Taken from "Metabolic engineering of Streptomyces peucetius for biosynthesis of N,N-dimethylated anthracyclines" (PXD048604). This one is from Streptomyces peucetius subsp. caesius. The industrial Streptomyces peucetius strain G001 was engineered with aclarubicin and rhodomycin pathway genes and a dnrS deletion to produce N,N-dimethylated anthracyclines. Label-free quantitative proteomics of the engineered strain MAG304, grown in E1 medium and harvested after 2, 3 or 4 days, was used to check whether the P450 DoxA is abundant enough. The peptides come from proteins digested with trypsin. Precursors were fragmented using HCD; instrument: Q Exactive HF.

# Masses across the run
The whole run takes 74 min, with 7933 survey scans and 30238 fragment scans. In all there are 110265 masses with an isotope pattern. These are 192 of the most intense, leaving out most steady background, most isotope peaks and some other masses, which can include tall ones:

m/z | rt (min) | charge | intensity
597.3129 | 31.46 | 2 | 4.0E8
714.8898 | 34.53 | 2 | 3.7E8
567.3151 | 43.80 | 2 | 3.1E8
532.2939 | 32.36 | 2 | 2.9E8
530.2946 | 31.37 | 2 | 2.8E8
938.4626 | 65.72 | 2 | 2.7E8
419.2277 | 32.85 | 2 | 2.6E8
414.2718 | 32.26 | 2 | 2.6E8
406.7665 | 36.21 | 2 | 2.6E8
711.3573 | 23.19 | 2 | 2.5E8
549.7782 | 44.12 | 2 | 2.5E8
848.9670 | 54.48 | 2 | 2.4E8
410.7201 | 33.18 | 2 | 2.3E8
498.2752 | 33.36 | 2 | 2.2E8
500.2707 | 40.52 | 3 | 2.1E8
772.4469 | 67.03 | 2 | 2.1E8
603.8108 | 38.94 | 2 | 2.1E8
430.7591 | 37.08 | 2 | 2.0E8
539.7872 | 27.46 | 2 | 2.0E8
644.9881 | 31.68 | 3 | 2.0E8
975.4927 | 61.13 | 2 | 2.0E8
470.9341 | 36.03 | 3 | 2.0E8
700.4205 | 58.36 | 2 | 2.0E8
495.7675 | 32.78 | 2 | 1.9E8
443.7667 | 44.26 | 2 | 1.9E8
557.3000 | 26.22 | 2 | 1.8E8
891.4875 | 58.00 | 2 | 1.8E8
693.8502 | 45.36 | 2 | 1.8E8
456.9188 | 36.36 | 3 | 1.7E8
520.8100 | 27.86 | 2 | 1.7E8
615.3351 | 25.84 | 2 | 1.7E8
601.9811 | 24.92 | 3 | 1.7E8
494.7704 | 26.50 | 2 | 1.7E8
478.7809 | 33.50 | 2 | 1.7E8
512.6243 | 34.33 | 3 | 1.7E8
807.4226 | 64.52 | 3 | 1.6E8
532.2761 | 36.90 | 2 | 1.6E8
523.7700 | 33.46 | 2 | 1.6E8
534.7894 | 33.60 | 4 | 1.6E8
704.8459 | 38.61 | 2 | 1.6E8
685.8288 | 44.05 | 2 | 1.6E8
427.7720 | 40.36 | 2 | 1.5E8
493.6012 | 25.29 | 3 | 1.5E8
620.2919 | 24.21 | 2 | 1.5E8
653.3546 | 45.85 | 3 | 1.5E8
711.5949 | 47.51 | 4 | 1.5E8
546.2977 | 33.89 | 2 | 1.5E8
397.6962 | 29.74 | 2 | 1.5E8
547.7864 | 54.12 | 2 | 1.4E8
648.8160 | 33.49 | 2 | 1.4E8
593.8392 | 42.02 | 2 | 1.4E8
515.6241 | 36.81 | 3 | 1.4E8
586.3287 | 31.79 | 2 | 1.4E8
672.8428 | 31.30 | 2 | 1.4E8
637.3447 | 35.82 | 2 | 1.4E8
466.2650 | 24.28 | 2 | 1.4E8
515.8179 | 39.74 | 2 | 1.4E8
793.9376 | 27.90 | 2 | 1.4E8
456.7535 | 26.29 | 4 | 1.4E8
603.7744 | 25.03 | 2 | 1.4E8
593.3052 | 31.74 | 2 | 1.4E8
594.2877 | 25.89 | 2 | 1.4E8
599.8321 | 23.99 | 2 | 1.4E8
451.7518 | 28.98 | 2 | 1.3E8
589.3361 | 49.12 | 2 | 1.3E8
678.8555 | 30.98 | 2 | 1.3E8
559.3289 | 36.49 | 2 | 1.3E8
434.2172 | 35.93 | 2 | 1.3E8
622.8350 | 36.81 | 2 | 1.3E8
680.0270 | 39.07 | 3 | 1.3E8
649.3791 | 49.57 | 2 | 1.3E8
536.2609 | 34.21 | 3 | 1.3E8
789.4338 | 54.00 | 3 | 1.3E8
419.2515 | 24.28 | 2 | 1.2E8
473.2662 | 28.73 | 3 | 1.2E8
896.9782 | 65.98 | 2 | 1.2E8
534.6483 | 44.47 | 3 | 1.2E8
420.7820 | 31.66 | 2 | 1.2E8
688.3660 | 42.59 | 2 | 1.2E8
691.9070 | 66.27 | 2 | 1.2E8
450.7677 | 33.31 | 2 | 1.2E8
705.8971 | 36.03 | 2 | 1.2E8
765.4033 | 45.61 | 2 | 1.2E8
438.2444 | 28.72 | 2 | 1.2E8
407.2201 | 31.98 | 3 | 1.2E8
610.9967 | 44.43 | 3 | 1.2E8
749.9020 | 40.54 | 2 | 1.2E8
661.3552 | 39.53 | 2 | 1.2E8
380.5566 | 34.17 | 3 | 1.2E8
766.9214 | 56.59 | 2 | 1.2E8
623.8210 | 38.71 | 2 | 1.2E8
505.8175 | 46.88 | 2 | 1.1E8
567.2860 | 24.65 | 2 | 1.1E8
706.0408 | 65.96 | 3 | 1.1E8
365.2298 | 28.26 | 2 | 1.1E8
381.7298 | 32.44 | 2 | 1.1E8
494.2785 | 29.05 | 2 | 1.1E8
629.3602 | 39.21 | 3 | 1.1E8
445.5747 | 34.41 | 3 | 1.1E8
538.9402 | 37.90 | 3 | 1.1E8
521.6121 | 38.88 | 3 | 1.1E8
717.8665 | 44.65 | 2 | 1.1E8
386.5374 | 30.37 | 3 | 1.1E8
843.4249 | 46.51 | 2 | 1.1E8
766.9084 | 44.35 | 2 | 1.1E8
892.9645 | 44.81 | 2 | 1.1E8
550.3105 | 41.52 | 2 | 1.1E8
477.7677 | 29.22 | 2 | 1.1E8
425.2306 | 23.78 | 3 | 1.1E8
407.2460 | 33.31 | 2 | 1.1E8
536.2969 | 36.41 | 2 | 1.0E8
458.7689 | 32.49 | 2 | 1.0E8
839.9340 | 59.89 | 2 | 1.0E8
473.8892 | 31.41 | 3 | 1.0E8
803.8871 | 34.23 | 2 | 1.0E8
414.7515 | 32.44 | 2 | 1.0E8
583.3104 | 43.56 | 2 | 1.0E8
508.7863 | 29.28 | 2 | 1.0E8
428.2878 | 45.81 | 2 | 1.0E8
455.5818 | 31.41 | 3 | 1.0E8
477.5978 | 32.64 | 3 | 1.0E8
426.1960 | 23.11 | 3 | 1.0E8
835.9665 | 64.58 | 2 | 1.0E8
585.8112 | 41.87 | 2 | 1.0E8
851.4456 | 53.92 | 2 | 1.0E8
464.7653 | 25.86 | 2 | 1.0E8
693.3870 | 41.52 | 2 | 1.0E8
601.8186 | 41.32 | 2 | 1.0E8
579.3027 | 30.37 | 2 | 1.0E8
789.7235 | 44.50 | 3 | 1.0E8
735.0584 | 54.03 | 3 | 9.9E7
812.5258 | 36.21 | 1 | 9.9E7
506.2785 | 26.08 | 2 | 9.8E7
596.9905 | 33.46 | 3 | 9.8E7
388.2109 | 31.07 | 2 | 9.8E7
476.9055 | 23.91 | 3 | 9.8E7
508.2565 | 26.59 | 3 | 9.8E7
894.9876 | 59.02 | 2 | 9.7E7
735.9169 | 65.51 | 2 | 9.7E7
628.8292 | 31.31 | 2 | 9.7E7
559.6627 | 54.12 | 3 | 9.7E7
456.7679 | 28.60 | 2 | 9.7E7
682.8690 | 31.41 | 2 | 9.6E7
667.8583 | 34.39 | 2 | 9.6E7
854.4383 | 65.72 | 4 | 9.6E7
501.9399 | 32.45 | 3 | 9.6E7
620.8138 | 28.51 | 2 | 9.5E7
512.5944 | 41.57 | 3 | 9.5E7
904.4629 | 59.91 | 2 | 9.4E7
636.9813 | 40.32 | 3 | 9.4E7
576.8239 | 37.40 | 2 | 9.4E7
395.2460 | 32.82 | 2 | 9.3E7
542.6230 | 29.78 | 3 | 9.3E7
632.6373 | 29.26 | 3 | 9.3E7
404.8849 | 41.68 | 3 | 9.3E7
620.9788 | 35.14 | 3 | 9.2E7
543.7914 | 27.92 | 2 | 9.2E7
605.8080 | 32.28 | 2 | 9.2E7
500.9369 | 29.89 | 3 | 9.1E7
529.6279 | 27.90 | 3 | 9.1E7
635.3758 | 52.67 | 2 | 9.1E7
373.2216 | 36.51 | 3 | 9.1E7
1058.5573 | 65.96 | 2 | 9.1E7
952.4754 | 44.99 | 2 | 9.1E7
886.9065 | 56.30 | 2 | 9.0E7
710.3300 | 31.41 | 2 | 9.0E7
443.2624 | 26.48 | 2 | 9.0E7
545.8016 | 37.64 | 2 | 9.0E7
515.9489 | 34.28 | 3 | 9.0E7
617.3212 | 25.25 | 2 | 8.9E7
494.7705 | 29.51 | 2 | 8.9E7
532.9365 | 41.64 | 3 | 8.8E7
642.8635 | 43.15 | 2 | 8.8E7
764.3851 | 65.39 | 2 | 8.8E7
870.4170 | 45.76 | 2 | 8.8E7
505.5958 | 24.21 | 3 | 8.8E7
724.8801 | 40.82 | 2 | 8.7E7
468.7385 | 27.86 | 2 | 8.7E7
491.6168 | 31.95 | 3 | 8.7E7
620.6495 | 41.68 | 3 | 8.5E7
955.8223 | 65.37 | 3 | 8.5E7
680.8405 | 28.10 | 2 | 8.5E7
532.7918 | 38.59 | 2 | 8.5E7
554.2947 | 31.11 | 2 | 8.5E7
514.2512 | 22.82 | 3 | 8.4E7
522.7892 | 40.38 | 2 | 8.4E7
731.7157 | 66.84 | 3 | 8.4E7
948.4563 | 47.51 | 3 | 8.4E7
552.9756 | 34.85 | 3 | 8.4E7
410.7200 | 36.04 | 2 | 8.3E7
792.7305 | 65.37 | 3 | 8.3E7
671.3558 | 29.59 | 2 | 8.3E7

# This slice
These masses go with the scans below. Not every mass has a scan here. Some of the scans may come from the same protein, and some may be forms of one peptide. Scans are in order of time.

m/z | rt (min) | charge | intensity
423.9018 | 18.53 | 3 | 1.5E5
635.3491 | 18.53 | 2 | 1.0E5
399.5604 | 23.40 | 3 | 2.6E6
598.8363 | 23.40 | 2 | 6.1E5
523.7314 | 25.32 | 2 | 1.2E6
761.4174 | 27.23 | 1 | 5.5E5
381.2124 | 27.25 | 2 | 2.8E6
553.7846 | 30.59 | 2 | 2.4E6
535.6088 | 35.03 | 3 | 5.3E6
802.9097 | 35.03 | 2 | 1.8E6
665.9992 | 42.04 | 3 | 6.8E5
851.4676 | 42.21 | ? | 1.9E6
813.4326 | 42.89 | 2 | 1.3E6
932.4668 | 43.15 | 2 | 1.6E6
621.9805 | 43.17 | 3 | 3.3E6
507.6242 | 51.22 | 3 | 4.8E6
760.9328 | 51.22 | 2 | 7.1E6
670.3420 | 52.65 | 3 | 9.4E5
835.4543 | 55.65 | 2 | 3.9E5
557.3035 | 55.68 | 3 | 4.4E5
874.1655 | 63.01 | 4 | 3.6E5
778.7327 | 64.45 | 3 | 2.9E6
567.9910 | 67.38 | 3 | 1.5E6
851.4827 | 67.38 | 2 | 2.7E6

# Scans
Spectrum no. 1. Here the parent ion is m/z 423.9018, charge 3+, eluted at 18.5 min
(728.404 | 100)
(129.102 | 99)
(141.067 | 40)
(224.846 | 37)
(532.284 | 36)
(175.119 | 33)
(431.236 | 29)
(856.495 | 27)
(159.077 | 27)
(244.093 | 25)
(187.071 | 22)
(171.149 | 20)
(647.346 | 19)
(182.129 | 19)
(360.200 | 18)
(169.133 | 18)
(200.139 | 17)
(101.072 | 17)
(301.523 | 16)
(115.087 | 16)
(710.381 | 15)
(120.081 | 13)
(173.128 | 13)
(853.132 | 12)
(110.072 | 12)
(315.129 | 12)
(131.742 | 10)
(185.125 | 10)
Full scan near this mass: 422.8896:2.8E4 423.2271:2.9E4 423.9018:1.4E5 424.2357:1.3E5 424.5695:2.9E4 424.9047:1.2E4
Matched peaks:
- 175.119: y1 +R
- 360.200: y3 +NA
- 431.236: y4 +A
- 532.284: y5 +T
- 728.404: y7 +PV
- 856.495: y8 +K
- 187.071: b2 +AD
- 315.129: b3 +Q
- 159.077: a2
- 244.093: int(DQ)
- 101.072: immonium Q
Top candidate: ADQVKPVTANAR
Est. probability: 0.99

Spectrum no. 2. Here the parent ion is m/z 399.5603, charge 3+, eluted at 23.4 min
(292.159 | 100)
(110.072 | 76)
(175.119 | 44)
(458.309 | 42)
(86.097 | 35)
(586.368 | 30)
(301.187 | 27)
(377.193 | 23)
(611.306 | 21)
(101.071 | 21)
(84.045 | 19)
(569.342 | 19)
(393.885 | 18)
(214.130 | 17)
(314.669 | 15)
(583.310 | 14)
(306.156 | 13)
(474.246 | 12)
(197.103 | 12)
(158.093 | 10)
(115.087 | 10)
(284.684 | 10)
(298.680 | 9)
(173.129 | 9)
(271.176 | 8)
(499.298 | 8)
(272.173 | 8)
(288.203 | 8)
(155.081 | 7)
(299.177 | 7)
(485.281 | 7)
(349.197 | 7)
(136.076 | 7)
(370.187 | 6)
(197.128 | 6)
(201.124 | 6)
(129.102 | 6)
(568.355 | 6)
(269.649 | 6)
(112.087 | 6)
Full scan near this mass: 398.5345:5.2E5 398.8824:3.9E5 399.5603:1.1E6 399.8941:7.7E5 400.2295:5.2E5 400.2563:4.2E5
Matched peaks:
- 175.119: y1 +R
- 288.203: y2 +L
- 458.309: y4 +GL
- 586.368: y5 +Q
- 214.130: b2 +GR
- 377.193: b3 +Y
- 474.246: b4 +P
- 611.306: b5 +H
- 306.156: b5++
- 370.187: b6++ +Q
- 158.093: y1-NH3
- 271.176: y2-NH3
- 569.342: y5-NH3
- 197.103: b2-NH3
- 349.197: a3
- 583.310: a5
- 393.885: precursor-NH3+++
- 84.045: immonium Q-NH3
- 86.097: immonium L/I
- 101.071: immonium Q
- 110.072: immonium H
- 112.087: immonium R-NH3
- 136.076: immonium Y
Top candidate: GRYPHQGLLR
Est. probability: 0.99

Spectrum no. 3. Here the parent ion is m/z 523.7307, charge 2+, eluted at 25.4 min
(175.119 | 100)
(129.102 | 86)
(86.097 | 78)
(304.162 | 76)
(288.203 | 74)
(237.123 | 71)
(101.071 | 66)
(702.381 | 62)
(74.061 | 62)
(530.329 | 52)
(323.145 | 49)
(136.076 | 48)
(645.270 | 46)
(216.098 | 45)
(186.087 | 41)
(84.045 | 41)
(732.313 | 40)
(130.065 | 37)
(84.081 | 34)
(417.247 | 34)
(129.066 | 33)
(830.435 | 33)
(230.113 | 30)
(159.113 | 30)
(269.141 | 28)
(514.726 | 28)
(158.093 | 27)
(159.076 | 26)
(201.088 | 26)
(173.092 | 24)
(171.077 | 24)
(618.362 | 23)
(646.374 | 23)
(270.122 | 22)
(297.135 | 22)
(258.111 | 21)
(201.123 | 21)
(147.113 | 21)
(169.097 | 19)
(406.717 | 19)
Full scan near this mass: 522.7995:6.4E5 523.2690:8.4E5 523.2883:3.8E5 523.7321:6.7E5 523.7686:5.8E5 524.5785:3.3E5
Matched peaks:
- 175.119: y1 +R
- 304.162: y2 +E
- 323.145: y5++ +PED
- 732.313: y6 +S
- 158.093: y1-NH3
- 297.135: b2-H2O
- 101.071: a1
- 514.726: precursor-H2O++
- 84.045: immonium E-H2O
Top candidate: QWSPEDER
Est. probability: 0.99

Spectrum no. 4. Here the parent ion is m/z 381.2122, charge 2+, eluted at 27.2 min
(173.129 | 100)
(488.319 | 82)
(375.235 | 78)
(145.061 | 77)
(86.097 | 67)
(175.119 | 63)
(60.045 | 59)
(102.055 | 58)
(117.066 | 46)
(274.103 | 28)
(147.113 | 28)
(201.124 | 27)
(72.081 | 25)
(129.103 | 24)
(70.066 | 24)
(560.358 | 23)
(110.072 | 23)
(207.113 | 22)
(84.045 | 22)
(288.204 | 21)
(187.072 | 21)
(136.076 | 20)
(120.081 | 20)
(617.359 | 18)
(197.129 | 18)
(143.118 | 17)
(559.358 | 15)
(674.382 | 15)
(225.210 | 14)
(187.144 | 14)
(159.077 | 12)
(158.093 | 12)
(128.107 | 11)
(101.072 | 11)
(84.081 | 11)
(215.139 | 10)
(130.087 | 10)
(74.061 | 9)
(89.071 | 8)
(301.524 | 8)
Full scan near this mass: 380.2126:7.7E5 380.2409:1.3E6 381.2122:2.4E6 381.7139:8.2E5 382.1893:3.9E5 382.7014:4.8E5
Matched peaks:
- 175.119: y1 +R
- 288.204: y2 +L
- 375.235: y3 +S
- 488.319: y4 +L
- 617.359: y5 +E
- 674.382: y6 +G
- 145.061: b2 +SG
- 274.103: b3 +E
- 158.093: y1-NH3
- 60.045: a1
- 117.066: a2
- 159.077: int(GE-CO)
- 173.129: int(LS-CO)
- 187.072: int(GE)
- 201.124: int(LS)
- 84.045: immonium E-H2O
- 86.097: immonium L/I
- 102.055: immonium E
Top candidate: SGELSLR
Est. probability: 0.99

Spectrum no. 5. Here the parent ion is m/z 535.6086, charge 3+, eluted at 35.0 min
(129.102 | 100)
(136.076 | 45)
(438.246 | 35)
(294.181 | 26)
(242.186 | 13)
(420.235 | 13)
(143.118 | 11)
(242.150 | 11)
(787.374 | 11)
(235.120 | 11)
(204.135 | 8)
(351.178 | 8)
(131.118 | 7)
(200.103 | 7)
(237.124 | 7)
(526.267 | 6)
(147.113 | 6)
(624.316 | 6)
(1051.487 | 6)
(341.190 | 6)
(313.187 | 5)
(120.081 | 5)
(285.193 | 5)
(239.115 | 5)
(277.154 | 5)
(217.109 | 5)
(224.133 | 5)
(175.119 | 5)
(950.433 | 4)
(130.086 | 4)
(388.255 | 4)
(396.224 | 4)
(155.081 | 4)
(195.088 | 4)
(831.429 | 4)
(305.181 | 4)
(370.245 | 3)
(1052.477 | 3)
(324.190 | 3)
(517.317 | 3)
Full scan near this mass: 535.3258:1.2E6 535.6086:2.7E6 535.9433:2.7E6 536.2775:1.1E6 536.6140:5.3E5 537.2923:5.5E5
Matched peaks:
- 147.113: y1 +K
- 204.135: y2 +G
- 341.190: y3 +H
- 438.246: y4 +P
- 624.316: y6 +AD
- 787.374: y7 +Y
- 950.433: y8 +Y
- 1051.487: y9 +T
- 242.150: b2 +IQ
- 313.187: b3 +A
- 129.102: y1-H2O
- 130.086: y1-NH3
- 420.235: y4-H2O
- 285.193: a3
- 200.103: int(AAG)
- 136.076: immonium Y
Top candidate: IQAAGITYYADPHGK
Est. probability: 0.99

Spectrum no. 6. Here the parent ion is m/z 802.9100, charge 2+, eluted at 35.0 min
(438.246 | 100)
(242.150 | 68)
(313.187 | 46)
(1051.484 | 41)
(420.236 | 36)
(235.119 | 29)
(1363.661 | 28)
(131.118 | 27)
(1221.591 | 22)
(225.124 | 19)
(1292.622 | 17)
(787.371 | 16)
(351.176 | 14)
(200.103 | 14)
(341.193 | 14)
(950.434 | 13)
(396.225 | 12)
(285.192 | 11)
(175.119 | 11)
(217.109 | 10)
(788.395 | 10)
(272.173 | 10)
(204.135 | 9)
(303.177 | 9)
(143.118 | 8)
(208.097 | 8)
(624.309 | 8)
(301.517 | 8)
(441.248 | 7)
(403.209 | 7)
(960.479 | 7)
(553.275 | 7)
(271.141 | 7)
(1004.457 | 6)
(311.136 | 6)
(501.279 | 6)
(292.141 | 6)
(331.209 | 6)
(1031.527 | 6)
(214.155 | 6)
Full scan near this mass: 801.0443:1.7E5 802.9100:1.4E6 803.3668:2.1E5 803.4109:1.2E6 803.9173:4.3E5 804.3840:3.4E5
The same neutral mass as scan 5, at another charge and at about the same time. Shared peaks include that scan's b3, y2, y3, y4, y6, y7, y8 and y9.
Matched peaks:
- 204.135: y2 +GK
- 341.193: y3 +H
- 438.246: y4 +P
- 553.275: y5 +D
- 624.309: y6 +A
- 787.371: y7 +Y
- 950.434: y8 +Y
- 1051.484: y9 +T
- 1221.591: y11 +GI
- 1292.622: y12 +A
- 1363.661: y13 +A
- 242.150: b2 +IQ
- 313.187: b3 +A
- 441.248: b5 +AG
- 420.236: y4-H2O
- 225.124: b2-NH3
- 214.155: a2
- 285.192: a3
- 200.103: int(QA)
- 235.119: int(PH)
- 271.141: int(QAA)
- 292.141: int(PHG)
Top candidate: IQAAGITYYADPHGK
Est. probability: 0.99

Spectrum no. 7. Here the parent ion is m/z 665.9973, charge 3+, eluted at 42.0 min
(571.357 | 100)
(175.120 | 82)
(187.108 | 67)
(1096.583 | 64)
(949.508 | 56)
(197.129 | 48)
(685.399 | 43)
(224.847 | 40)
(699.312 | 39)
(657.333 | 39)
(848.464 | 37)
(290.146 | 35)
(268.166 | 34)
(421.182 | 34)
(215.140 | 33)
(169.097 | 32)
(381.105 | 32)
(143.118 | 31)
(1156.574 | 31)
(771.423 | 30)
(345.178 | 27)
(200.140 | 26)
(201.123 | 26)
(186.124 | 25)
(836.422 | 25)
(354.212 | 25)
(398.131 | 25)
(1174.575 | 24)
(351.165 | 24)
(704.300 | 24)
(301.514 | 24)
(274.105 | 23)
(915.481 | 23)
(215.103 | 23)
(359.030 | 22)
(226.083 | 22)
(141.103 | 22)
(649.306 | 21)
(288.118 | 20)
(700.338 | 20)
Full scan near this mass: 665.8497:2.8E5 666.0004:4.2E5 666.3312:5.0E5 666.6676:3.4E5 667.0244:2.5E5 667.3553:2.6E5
Matched peaks:
- 571.357: y5
- 685.399: y6 +N
- 848.464: y7 +Y
- 949.508: y8 +T
- 1096.583: y9 +F
- 200.140: y2-H2O
- 201.123: y2-NH3
- 398.131: b4-NH3
- 274.105: int(GTD)
- 354.212: int(PAK(+57.02))
Top candidate: GNQDLGTDVFTYNPAK(+57.02)AK
Est. probability: 0.35

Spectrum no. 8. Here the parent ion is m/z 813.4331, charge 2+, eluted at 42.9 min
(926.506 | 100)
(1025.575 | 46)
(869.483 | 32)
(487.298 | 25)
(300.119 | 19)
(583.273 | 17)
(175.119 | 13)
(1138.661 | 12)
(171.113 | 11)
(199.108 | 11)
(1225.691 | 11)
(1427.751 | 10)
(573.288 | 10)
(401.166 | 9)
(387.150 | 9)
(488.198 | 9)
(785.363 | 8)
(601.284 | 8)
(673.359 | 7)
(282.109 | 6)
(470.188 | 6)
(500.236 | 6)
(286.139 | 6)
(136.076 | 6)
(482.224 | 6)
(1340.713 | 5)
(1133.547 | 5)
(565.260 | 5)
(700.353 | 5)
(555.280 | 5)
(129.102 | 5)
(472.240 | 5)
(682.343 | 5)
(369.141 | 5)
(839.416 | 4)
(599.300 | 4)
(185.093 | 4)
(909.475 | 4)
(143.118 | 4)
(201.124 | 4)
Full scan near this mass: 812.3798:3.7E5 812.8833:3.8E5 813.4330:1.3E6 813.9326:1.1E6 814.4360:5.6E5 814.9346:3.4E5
Matched peaks:
- 175.119: y1 +R
- 487.298: y4 +QAI
- 673.359: y6 +AD
- 869.483: y8 +PV
- 926.506: y9 +G
- 1025.575: y10 +V
- 1138.661: y11 +L
- 1225.691: y12 +S
- 1340.713: y13 +D
- 1427.751: y14 +S
- 199.108: b2 +TP
- 286.139: b3 +S
- 401.166: b4 +D
- 488.198: b5 +S
- 601.284: b6 +L
- 700.353: b7 +V
- 909.475: y9-NH3
- 470.188: b5-H2O
- 583.273: b6-H2O
- 682.343: b7-H2O
- 171.113: a2
- 573.288: a6
- 185.093: int(PS)
- 201.124: int(SL)
- 282.109: int(PSD-H2O)
- 300.119: int(PSD)
- 387.150: int(PSDS)
- 500.236: int(PSDSL)
- 599.300: int(PSDSLV)
Top candidate: TPSDSLVGPVADQAIR
Est. probability: 0.99

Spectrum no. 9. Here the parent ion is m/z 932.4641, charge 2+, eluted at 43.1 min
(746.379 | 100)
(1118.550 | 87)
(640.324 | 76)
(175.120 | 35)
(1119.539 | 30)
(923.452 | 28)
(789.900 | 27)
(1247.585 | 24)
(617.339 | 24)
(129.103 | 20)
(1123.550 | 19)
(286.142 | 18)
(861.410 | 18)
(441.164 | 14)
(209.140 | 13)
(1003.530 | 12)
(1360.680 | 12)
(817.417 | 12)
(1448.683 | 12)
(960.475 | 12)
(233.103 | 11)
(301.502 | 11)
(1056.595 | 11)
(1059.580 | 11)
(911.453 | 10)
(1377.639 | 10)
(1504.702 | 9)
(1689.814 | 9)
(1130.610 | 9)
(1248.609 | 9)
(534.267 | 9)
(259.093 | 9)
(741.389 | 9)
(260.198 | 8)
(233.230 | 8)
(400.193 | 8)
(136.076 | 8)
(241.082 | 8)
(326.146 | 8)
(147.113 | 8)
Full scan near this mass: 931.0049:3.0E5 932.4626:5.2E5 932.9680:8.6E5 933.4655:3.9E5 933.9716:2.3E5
Matched peaks:
- 175.120: y1 +R
- 617.339: y6
- 746.379: y7 +E
- 861.410: y8 +D
- 960.475: y9 +V
- 1123.550: y10 +Y
- 640.324: y11++ +R
- 789.900: y14++ +LAD
- 286.142: b3 +VGE
- 741.389: b7
- 1003.530: b9 +YV
- 1118.550: b10 +D
- 1247.585: b11 +E
- 1360.680: b12 +L
- 1689.814: b16
- 400.193: y4-NH3
- 1377.639: y12-NH3
- 1448.683: y13-NH3
- 129.103: a2
- 923.452: precursor-H2O++
- 534.267: int(DRYV)
- 136.076: immonium Y
Top candidate: VGELADRYVDELSGGQR
Est. probability: 0.99

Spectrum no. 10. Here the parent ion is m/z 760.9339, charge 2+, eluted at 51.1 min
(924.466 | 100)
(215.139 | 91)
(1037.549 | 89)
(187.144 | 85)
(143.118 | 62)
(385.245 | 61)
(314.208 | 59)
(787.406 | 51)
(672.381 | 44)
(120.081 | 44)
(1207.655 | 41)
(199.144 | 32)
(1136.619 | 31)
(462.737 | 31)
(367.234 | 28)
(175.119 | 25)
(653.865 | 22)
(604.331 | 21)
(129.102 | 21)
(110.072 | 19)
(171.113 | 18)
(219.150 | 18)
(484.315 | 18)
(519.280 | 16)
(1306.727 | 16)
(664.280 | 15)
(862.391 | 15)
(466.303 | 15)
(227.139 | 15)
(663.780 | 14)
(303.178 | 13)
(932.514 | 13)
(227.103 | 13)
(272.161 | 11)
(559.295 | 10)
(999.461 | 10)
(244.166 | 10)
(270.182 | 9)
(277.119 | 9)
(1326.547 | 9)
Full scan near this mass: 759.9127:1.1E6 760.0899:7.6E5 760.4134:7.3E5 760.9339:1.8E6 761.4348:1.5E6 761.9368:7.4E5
Matched peaks:
- 175.119: y1 +R
- 559.295: y5
- 672.381: y6 +L
- 787.406: y7 +D
- 924.466: y8 +H
- 462.737: y8++
- 1037.549: y9 +L
- 519.280: y9++
- 1136.619: y10 +V
- 1207.655: y11 +A
- 604.331: y11++
- 1306.727: y12 +V
- 653.865: y12++
- 215.139: b2 +TL
- 314.208: b3 +V
- 385.245: b4 +A
- 484.315: b5 +V
- 367.234: b4-H2O
- 466.303: b5-H2O
- 187.144: a2
- 143.118: int(VA-CO)
- 171.113: int(VA)
- 270.182: int(VAV)
- 110.072: immonium H
Top candidate: TLVAVLHDLNQAAR
Est. probability: 0.99

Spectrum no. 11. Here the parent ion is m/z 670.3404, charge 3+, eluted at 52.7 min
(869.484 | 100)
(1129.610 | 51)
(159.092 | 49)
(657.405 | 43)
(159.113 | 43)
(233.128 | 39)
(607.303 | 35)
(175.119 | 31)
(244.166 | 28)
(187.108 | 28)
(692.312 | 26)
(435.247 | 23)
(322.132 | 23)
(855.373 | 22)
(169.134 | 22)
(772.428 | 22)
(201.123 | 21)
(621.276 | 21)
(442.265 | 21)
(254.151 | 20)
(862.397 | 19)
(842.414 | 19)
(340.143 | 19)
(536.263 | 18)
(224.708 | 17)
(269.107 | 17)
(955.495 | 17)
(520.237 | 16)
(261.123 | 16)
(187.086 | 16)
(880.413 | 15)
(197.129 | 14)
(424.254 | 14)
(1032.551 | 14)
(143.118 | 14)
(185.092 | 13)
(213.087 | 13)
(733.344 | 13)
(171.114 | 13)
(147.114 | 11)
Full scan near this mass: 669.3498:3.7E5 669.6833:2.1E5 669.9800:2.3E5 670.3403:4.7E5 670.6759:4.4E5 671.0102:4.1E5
Matched peaks:
- 175.119: y1 +R
- 657.405: y6
- 772.428: y7 +D
- 869.484: y8 +P
- 435.247: y8++
- 1032.551: y9 +Y
- 1129.610: y10 +P
- 269.107: b2 +HM
- 340.143: b3 +A
- 536.263: b5 +PV
- 607.303: b6 +A
- 880.413: b8 +WS
- 322.132: b3-H2O
- 862.397: b8-H2O
- 143.118: int(VA-CO)
- 169.134: int(PV-CO)
- 171.114: int(VA)
- 185.092: int(SP)
- 197.129: int(PV)
- 213.087: int(PD)
- 233.128: int(PY-CO)
- 261.123: int(PY)
- 159.092: immonium W
Top candidate: HMAPVAWSPYPDAAQVLR
Est. probability: 0.99

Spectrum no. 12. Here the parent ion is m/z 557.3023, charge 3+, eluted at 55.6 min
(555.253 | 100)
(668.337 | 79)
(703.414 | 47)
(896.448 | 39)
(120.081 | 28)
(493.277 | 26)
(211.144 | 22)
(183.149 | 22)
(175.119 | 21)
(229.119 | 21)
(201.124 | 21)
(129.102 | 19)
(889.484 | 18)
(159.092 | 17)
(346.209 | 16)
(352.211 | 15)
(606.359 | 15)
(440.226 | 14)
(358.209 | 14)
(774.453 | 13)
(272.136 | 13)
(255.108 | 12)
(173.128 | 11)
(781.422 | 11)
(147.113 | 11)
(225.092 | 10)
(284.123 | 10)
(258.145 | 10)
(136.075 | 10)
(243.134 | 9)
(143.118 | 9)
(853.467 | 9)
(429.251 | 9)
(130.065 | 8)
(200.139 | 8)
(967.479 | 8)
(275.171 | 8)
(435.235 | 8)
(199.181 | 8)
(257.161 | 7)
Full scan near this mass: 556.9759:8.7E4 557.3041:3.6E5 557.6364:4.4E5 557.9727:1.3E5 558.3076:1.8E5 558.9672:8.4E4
Matched peaks:
- 147.113: y1 +K
- 275.171: y2 +Q
- 346.209: y3 +A
- 493.277: y4 +F
- 606.359: y5 +L
- 703.414: y6 +P
- 352.211: y6++
- 774.453: y7 +A
- 889.484: y8 +D
- 272.136: b2 +DR
- 440.226: b4 +PA
- 555.253: b5 +D
- 668.337: b6 +L
- 781.422: b7 +L
- 896.448: b8 +D
- 967.479: b9 +A
- 129.102: y1-H2O
- 257.161: y2-H2O
- 258.145: y2-NH3
- 255.108: b2-NH3
- 183.149: int(PL-CO)
- 201.124: int(DL-CO)
- 211.144: int(PL)
- 229.119: int(DL)
- 284.123: int(PAD)
- 429.251: int(APLF)
- 120.081: immonium F
Top candidate: DRPADLLDAPLFAQK
Est. probability: 0.99

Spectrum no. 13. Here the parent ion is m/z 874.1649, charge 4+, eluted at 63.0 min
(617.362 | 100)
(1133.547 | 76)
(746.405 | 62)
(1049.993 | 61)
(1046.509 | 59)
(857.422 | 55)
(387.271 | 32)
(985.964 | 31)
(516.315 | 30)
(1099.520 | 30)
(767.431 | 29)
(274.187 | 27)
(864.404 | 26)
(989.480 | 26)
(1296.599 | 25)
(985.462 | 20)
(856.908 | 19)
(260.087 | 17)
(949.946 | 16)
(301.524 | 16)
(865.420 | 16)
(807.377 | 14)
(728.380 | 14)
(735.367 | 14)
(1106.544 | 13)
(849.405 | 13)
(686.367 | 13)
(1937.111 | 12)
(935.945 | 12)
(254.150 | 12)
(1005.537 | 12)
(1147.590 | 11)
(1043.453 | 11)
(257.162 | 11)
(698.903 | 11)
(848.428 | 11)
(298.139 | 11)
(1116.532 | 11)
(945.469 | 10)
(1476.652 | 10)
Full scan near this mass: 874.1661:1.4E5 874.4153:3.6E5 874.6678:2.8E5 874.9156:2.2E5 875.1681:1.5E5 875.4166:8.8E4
Matched peaks:
- 274.187: y2 +VR
- 387.271: y3 +L
- 516.315: y4 +E
- 617.362: y5 +T
- 746.405: y6 +E
- 989.480: y8 +DQ
- 1046.509: y9 +G
- 1133.547: y10 +S
- 1296.599: y11 +Y
- 735.367: b6
- 864.404: b7 +E
- 807.377: b14++
- 856.908: b15++ +V
- 949.946: b16++ +W
- 985.462: b17++ +A
- 1049.993: b18++ +E
- 1099.520: b19++ +V
- 257.162: y2-NH3
- 1116.532: y10-NH3
- 298.139: b3-H2O
- 260.087: int(SGD)
- 985.964: b17++ 13C
Top candidate: DLSQKYEPSEAVEHVWAEVYSGDQETELVR
Est. probability: 0.99

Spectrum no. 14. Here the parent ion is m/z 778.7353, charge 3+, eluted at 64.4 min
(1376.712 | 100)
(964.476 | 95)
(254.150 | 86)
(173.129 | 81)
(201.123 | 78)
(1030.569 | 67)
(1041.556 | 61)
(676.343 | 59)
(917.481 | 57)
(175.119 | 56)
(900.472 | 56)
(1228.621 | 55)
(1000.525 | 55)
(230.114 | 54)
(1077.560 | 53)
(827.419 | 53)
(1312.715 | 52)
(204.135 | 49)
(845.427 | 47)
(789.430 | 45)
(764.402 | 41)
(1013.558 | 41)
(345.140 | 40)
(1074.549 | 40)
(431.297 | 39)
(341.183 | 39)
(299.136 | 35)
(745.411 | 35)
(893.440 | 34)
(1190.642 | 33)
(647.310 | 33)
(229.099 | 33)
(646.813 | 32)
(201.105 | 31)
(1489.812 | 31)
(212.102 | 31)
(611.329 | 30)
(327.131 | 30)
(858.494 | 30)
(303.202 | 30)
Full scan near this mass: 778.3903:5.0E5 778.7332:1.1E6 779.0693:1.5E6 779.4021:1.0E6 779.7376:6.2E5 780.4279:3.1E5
Matched peaks:
- 204.135: y2 +GK
- 303.202: y3 +V
- 431.297: y4 +K
- 764.402: y7 +AM(+15.99)D
- 893.440: y8 +E
- 964.476: y9 +A
- 1077.560: y10 +I
- 1190.642: y11 +L
- 1376.712: y13 +GE
- 1489.812: y14 +I
- 745.411: y14++
- 917.481: y17++ +DTQ
- 676.343: y6-NH3
- 1013.558: y10-CH4SO
- 1312.715: y13-CH4SO
- 254.150: b3-H2O
- 341.183: b4-H2O
- 173.129: int(SI-CO)
- 201.123: int(SI)
- 212.102: int(TQ-H2O)
- 230.114: int(TQ)
- 327.131: int(DTQ-H2O)
- 345.140: int(DTQ)
Top candidate: ASISAADTQIGELIAEAM(+15.99)DKVGK
Est. probability: 0.99

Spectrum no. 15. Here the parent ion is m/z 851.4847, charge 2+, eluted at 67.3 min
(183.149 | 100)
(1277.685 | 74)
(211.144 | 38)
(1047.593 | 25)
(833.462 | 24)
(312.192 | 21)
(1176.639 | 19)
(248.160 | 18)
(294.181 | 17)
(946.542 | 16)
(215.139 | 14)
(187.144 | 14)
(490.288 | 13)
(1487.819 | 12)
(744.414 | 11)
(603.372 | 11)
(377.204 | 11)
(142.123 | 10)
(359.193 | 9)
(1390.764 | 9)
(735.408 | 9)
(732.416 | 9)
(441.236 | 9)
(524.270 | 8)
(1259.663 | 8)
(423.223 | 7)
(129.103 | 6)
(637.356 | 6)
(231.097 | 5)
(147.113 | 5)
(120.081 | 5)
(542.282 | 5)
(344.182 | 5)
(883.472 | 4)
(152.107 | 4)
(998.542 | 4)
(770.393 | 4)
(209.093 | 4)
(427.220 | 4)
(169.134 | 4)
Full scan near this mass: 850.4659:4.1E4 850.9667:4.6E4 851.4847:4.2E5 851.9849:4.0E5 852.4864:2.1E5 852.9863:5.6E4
Matched peaks:
- 147.113: y1 +K
- 248.160: y2 +T
- 377.204: y3 +E
- 490.288: y4 +L
- 603.372: y5 +L
- 732.416: y6 +E
- 833.462: y7 +T
- 946.542: y8 +L
- 1047.593: y9 +T
- 1176.639: y10 +E
- 1277.685: y11 +T
- 1390.764: y12 +I
- 1487.819: y13 +P
- 744.414: y13++
- 215.139: b2 +LT
- 312.192: b3 +P
- 129.103: y1-H2O
- 359.193: y3-H2O
- 1259.663: y11-H2O
- 735.408: y13-H2O++
- 294.181: b3-H2O
- 637.356: b6-H2O
- 187.144: a2
- 183.149: int(PI-CO)
- 211.144: int(PI)
- 231.097: int(TE)
- 344.182: int(ITE)
- 441.236: int(PITE)
- 542.282: int(PITET)
Top candidate: LTPITETLTELLETK
Est. probability: 0.99

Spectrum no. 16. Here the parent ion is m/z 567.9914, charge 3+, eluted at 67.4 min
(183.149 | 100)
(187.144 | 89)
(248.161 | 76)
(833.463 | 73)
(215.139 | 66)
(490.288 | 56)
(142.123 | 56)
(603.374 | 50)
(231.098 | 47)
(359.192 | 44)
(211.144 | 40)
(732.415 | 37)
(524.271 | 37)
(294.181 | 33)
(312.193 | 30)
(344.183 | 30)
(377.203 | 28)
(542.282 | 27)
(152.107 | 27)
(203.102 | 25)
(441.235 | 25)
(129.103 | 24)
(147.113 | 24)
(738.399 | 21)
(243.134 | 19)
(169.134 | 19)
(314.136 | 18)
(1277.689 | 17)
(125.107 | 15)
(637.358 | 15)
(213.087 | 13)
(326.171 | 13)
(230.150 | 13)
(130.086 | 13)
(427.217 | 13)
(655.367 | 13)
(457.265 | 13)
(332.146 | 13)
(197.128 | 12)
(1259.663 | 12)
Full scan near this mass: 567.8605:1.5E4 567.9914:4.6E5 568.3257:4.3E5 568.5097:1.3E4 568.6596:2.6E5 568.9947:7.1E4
Same neutral mass as scan 15, at another charge and at about the same time. Shared peaks include that scan's y1, y2, y3, y4, y5, y6, y7 and y11.
Matched peaks:
- 147.113: y1 +K
- 248.161: y2 +T
- 377.203: y3 +E
- 490.288: y4 +L
- 603.374: y5 +L
- 732.415: y6 +E
- 833.463: y7 +T
- 1277.689: y11
- 215.139: b2 +LT
- 312.193: b3 +P
- 655.367: b6 +ITE
- 129.103: y1-H2O
- 130.086: y1-NH3
- 230.150: y2-H2O
- 359.192: y3-H2O
- 1259.663: y11-H2O
- 197.128: b2-H2O
- 294.181: b3-H2O
- 637.358: b6-H2O
- 738.399: b7-H2O
- 187.144: a2
- 183.149: int(PI-CO)
- 203.102: int(TE-CO)
- 211.144: int(PI)
- 213.087: int(TE-H2O)
- 231.098: int(TE)
- 243.134: int(EL)
- 314.136: int(TET-H2O)
- 326.171: int(ITE-H2O)
- 332.146: int(TET)
- 344.183: int(ITE)
- 441.235: int(PITE)
- 457.265: int(LTEL)
- 542.282: int(PITET)
Top candidate: LTPITETLTELLETK
Est. probability: 0.99

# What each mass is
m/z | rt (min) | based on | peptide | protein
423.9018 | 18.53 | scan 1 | ADQVKPVTANAR | DUF3516 domain-containing protein (A0ABY6I1G1)
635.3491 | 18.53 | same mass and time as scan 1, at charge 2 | ADQVKPVTANAR | DUF3516 domain-containing protein (A0ABY6I1G1)
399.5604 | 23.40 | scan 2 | GRYPHQGLLR | ABC transporter ATP-binding protein (A0ABY6I3F8)
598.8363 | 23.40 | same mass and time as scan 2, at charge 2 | GRYPHQGLLR | ABC transporter ATP-binding protein (A0ABY6I3F8)
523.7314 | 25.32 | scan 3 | QWSPEDER | ABC transporter ATP-binding protein (A0ABY6I3F8)
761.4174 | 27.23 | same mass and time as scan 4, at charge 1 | SGELSLR | -
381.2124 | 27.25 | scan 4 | SGELSLR | -
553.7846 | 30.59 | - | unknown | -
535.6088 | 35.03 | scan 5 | IQAAGITYYADPHGK | -
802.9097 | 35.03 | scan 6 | IQAAGITYYADPHGK | -
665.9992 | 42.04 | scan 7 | GNQDLGTDVFTYNPAK(+57.02)AK (only a guess) | -
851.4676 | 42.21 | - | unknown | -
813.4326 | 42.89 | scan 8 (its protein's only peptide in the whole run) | TPSDSLVGPVADQAIR | DeoR/GlpR family DNA-binding transcription regulator (A0ABY6I359) (rests on one peptide)
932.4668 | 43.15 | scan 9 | VGELADRYVDELSGGQR | ABC transporter ATP-binding protein (A0ABY6I3F8)
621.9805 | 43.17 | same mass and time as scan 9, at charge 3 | VGELADRYVDELSGGQR | ABC transporter ATP-binding protein (A0ABY6I3F8)
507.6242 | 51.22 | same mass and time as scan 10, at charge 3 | TLVAVLHDLNQAAR | ABC transporter ATP-binding protein (A0ABY6I3F8)
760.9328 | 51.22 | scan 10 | TLVAVLHDLNQAAR | ABC transporter ATP-binding protein (A0ABY6I3F8)
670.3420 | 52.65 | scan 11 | HMAPVAWSPYPDAAQVLR | -
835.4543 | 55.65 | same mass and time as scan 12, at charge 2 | DRPADLLDAPLFAQK | -
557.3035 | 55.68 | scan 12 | DRPADLLDAPLFAQK | -
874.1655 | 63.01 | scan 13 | DLSQKYEPSEAVEHVWAEVYSGDQETELVR | -
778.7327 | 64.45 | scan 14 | ASISAADTQIGELIAEAM(+15.99)DKVGK | -
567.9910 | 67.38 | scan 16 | LTPITETLTELLETK | DUF3516 domain-containing protein (A0ABY6I1G1)
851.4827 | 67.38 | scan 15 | LTPITETLTELLETK | DUF3516 domain-containing protein (A0ABY6I1G1)

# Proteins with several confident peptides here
- Scans 1, 15 and 16: 2 peptides of DUF3516 domain-containing protein (OGH68_04570, A0ABY6I1G1). These scans cover residues 233-247 and 728-739 of its 857 residues.
- Scans 2, 3, 9 and 10: 4 peptides of ABC transporter ATP-binding protein (OGH68_07720, A0ABY6I3F8). These scans cover residues 105-122, 133-149 and 196-209 of its 272 residues.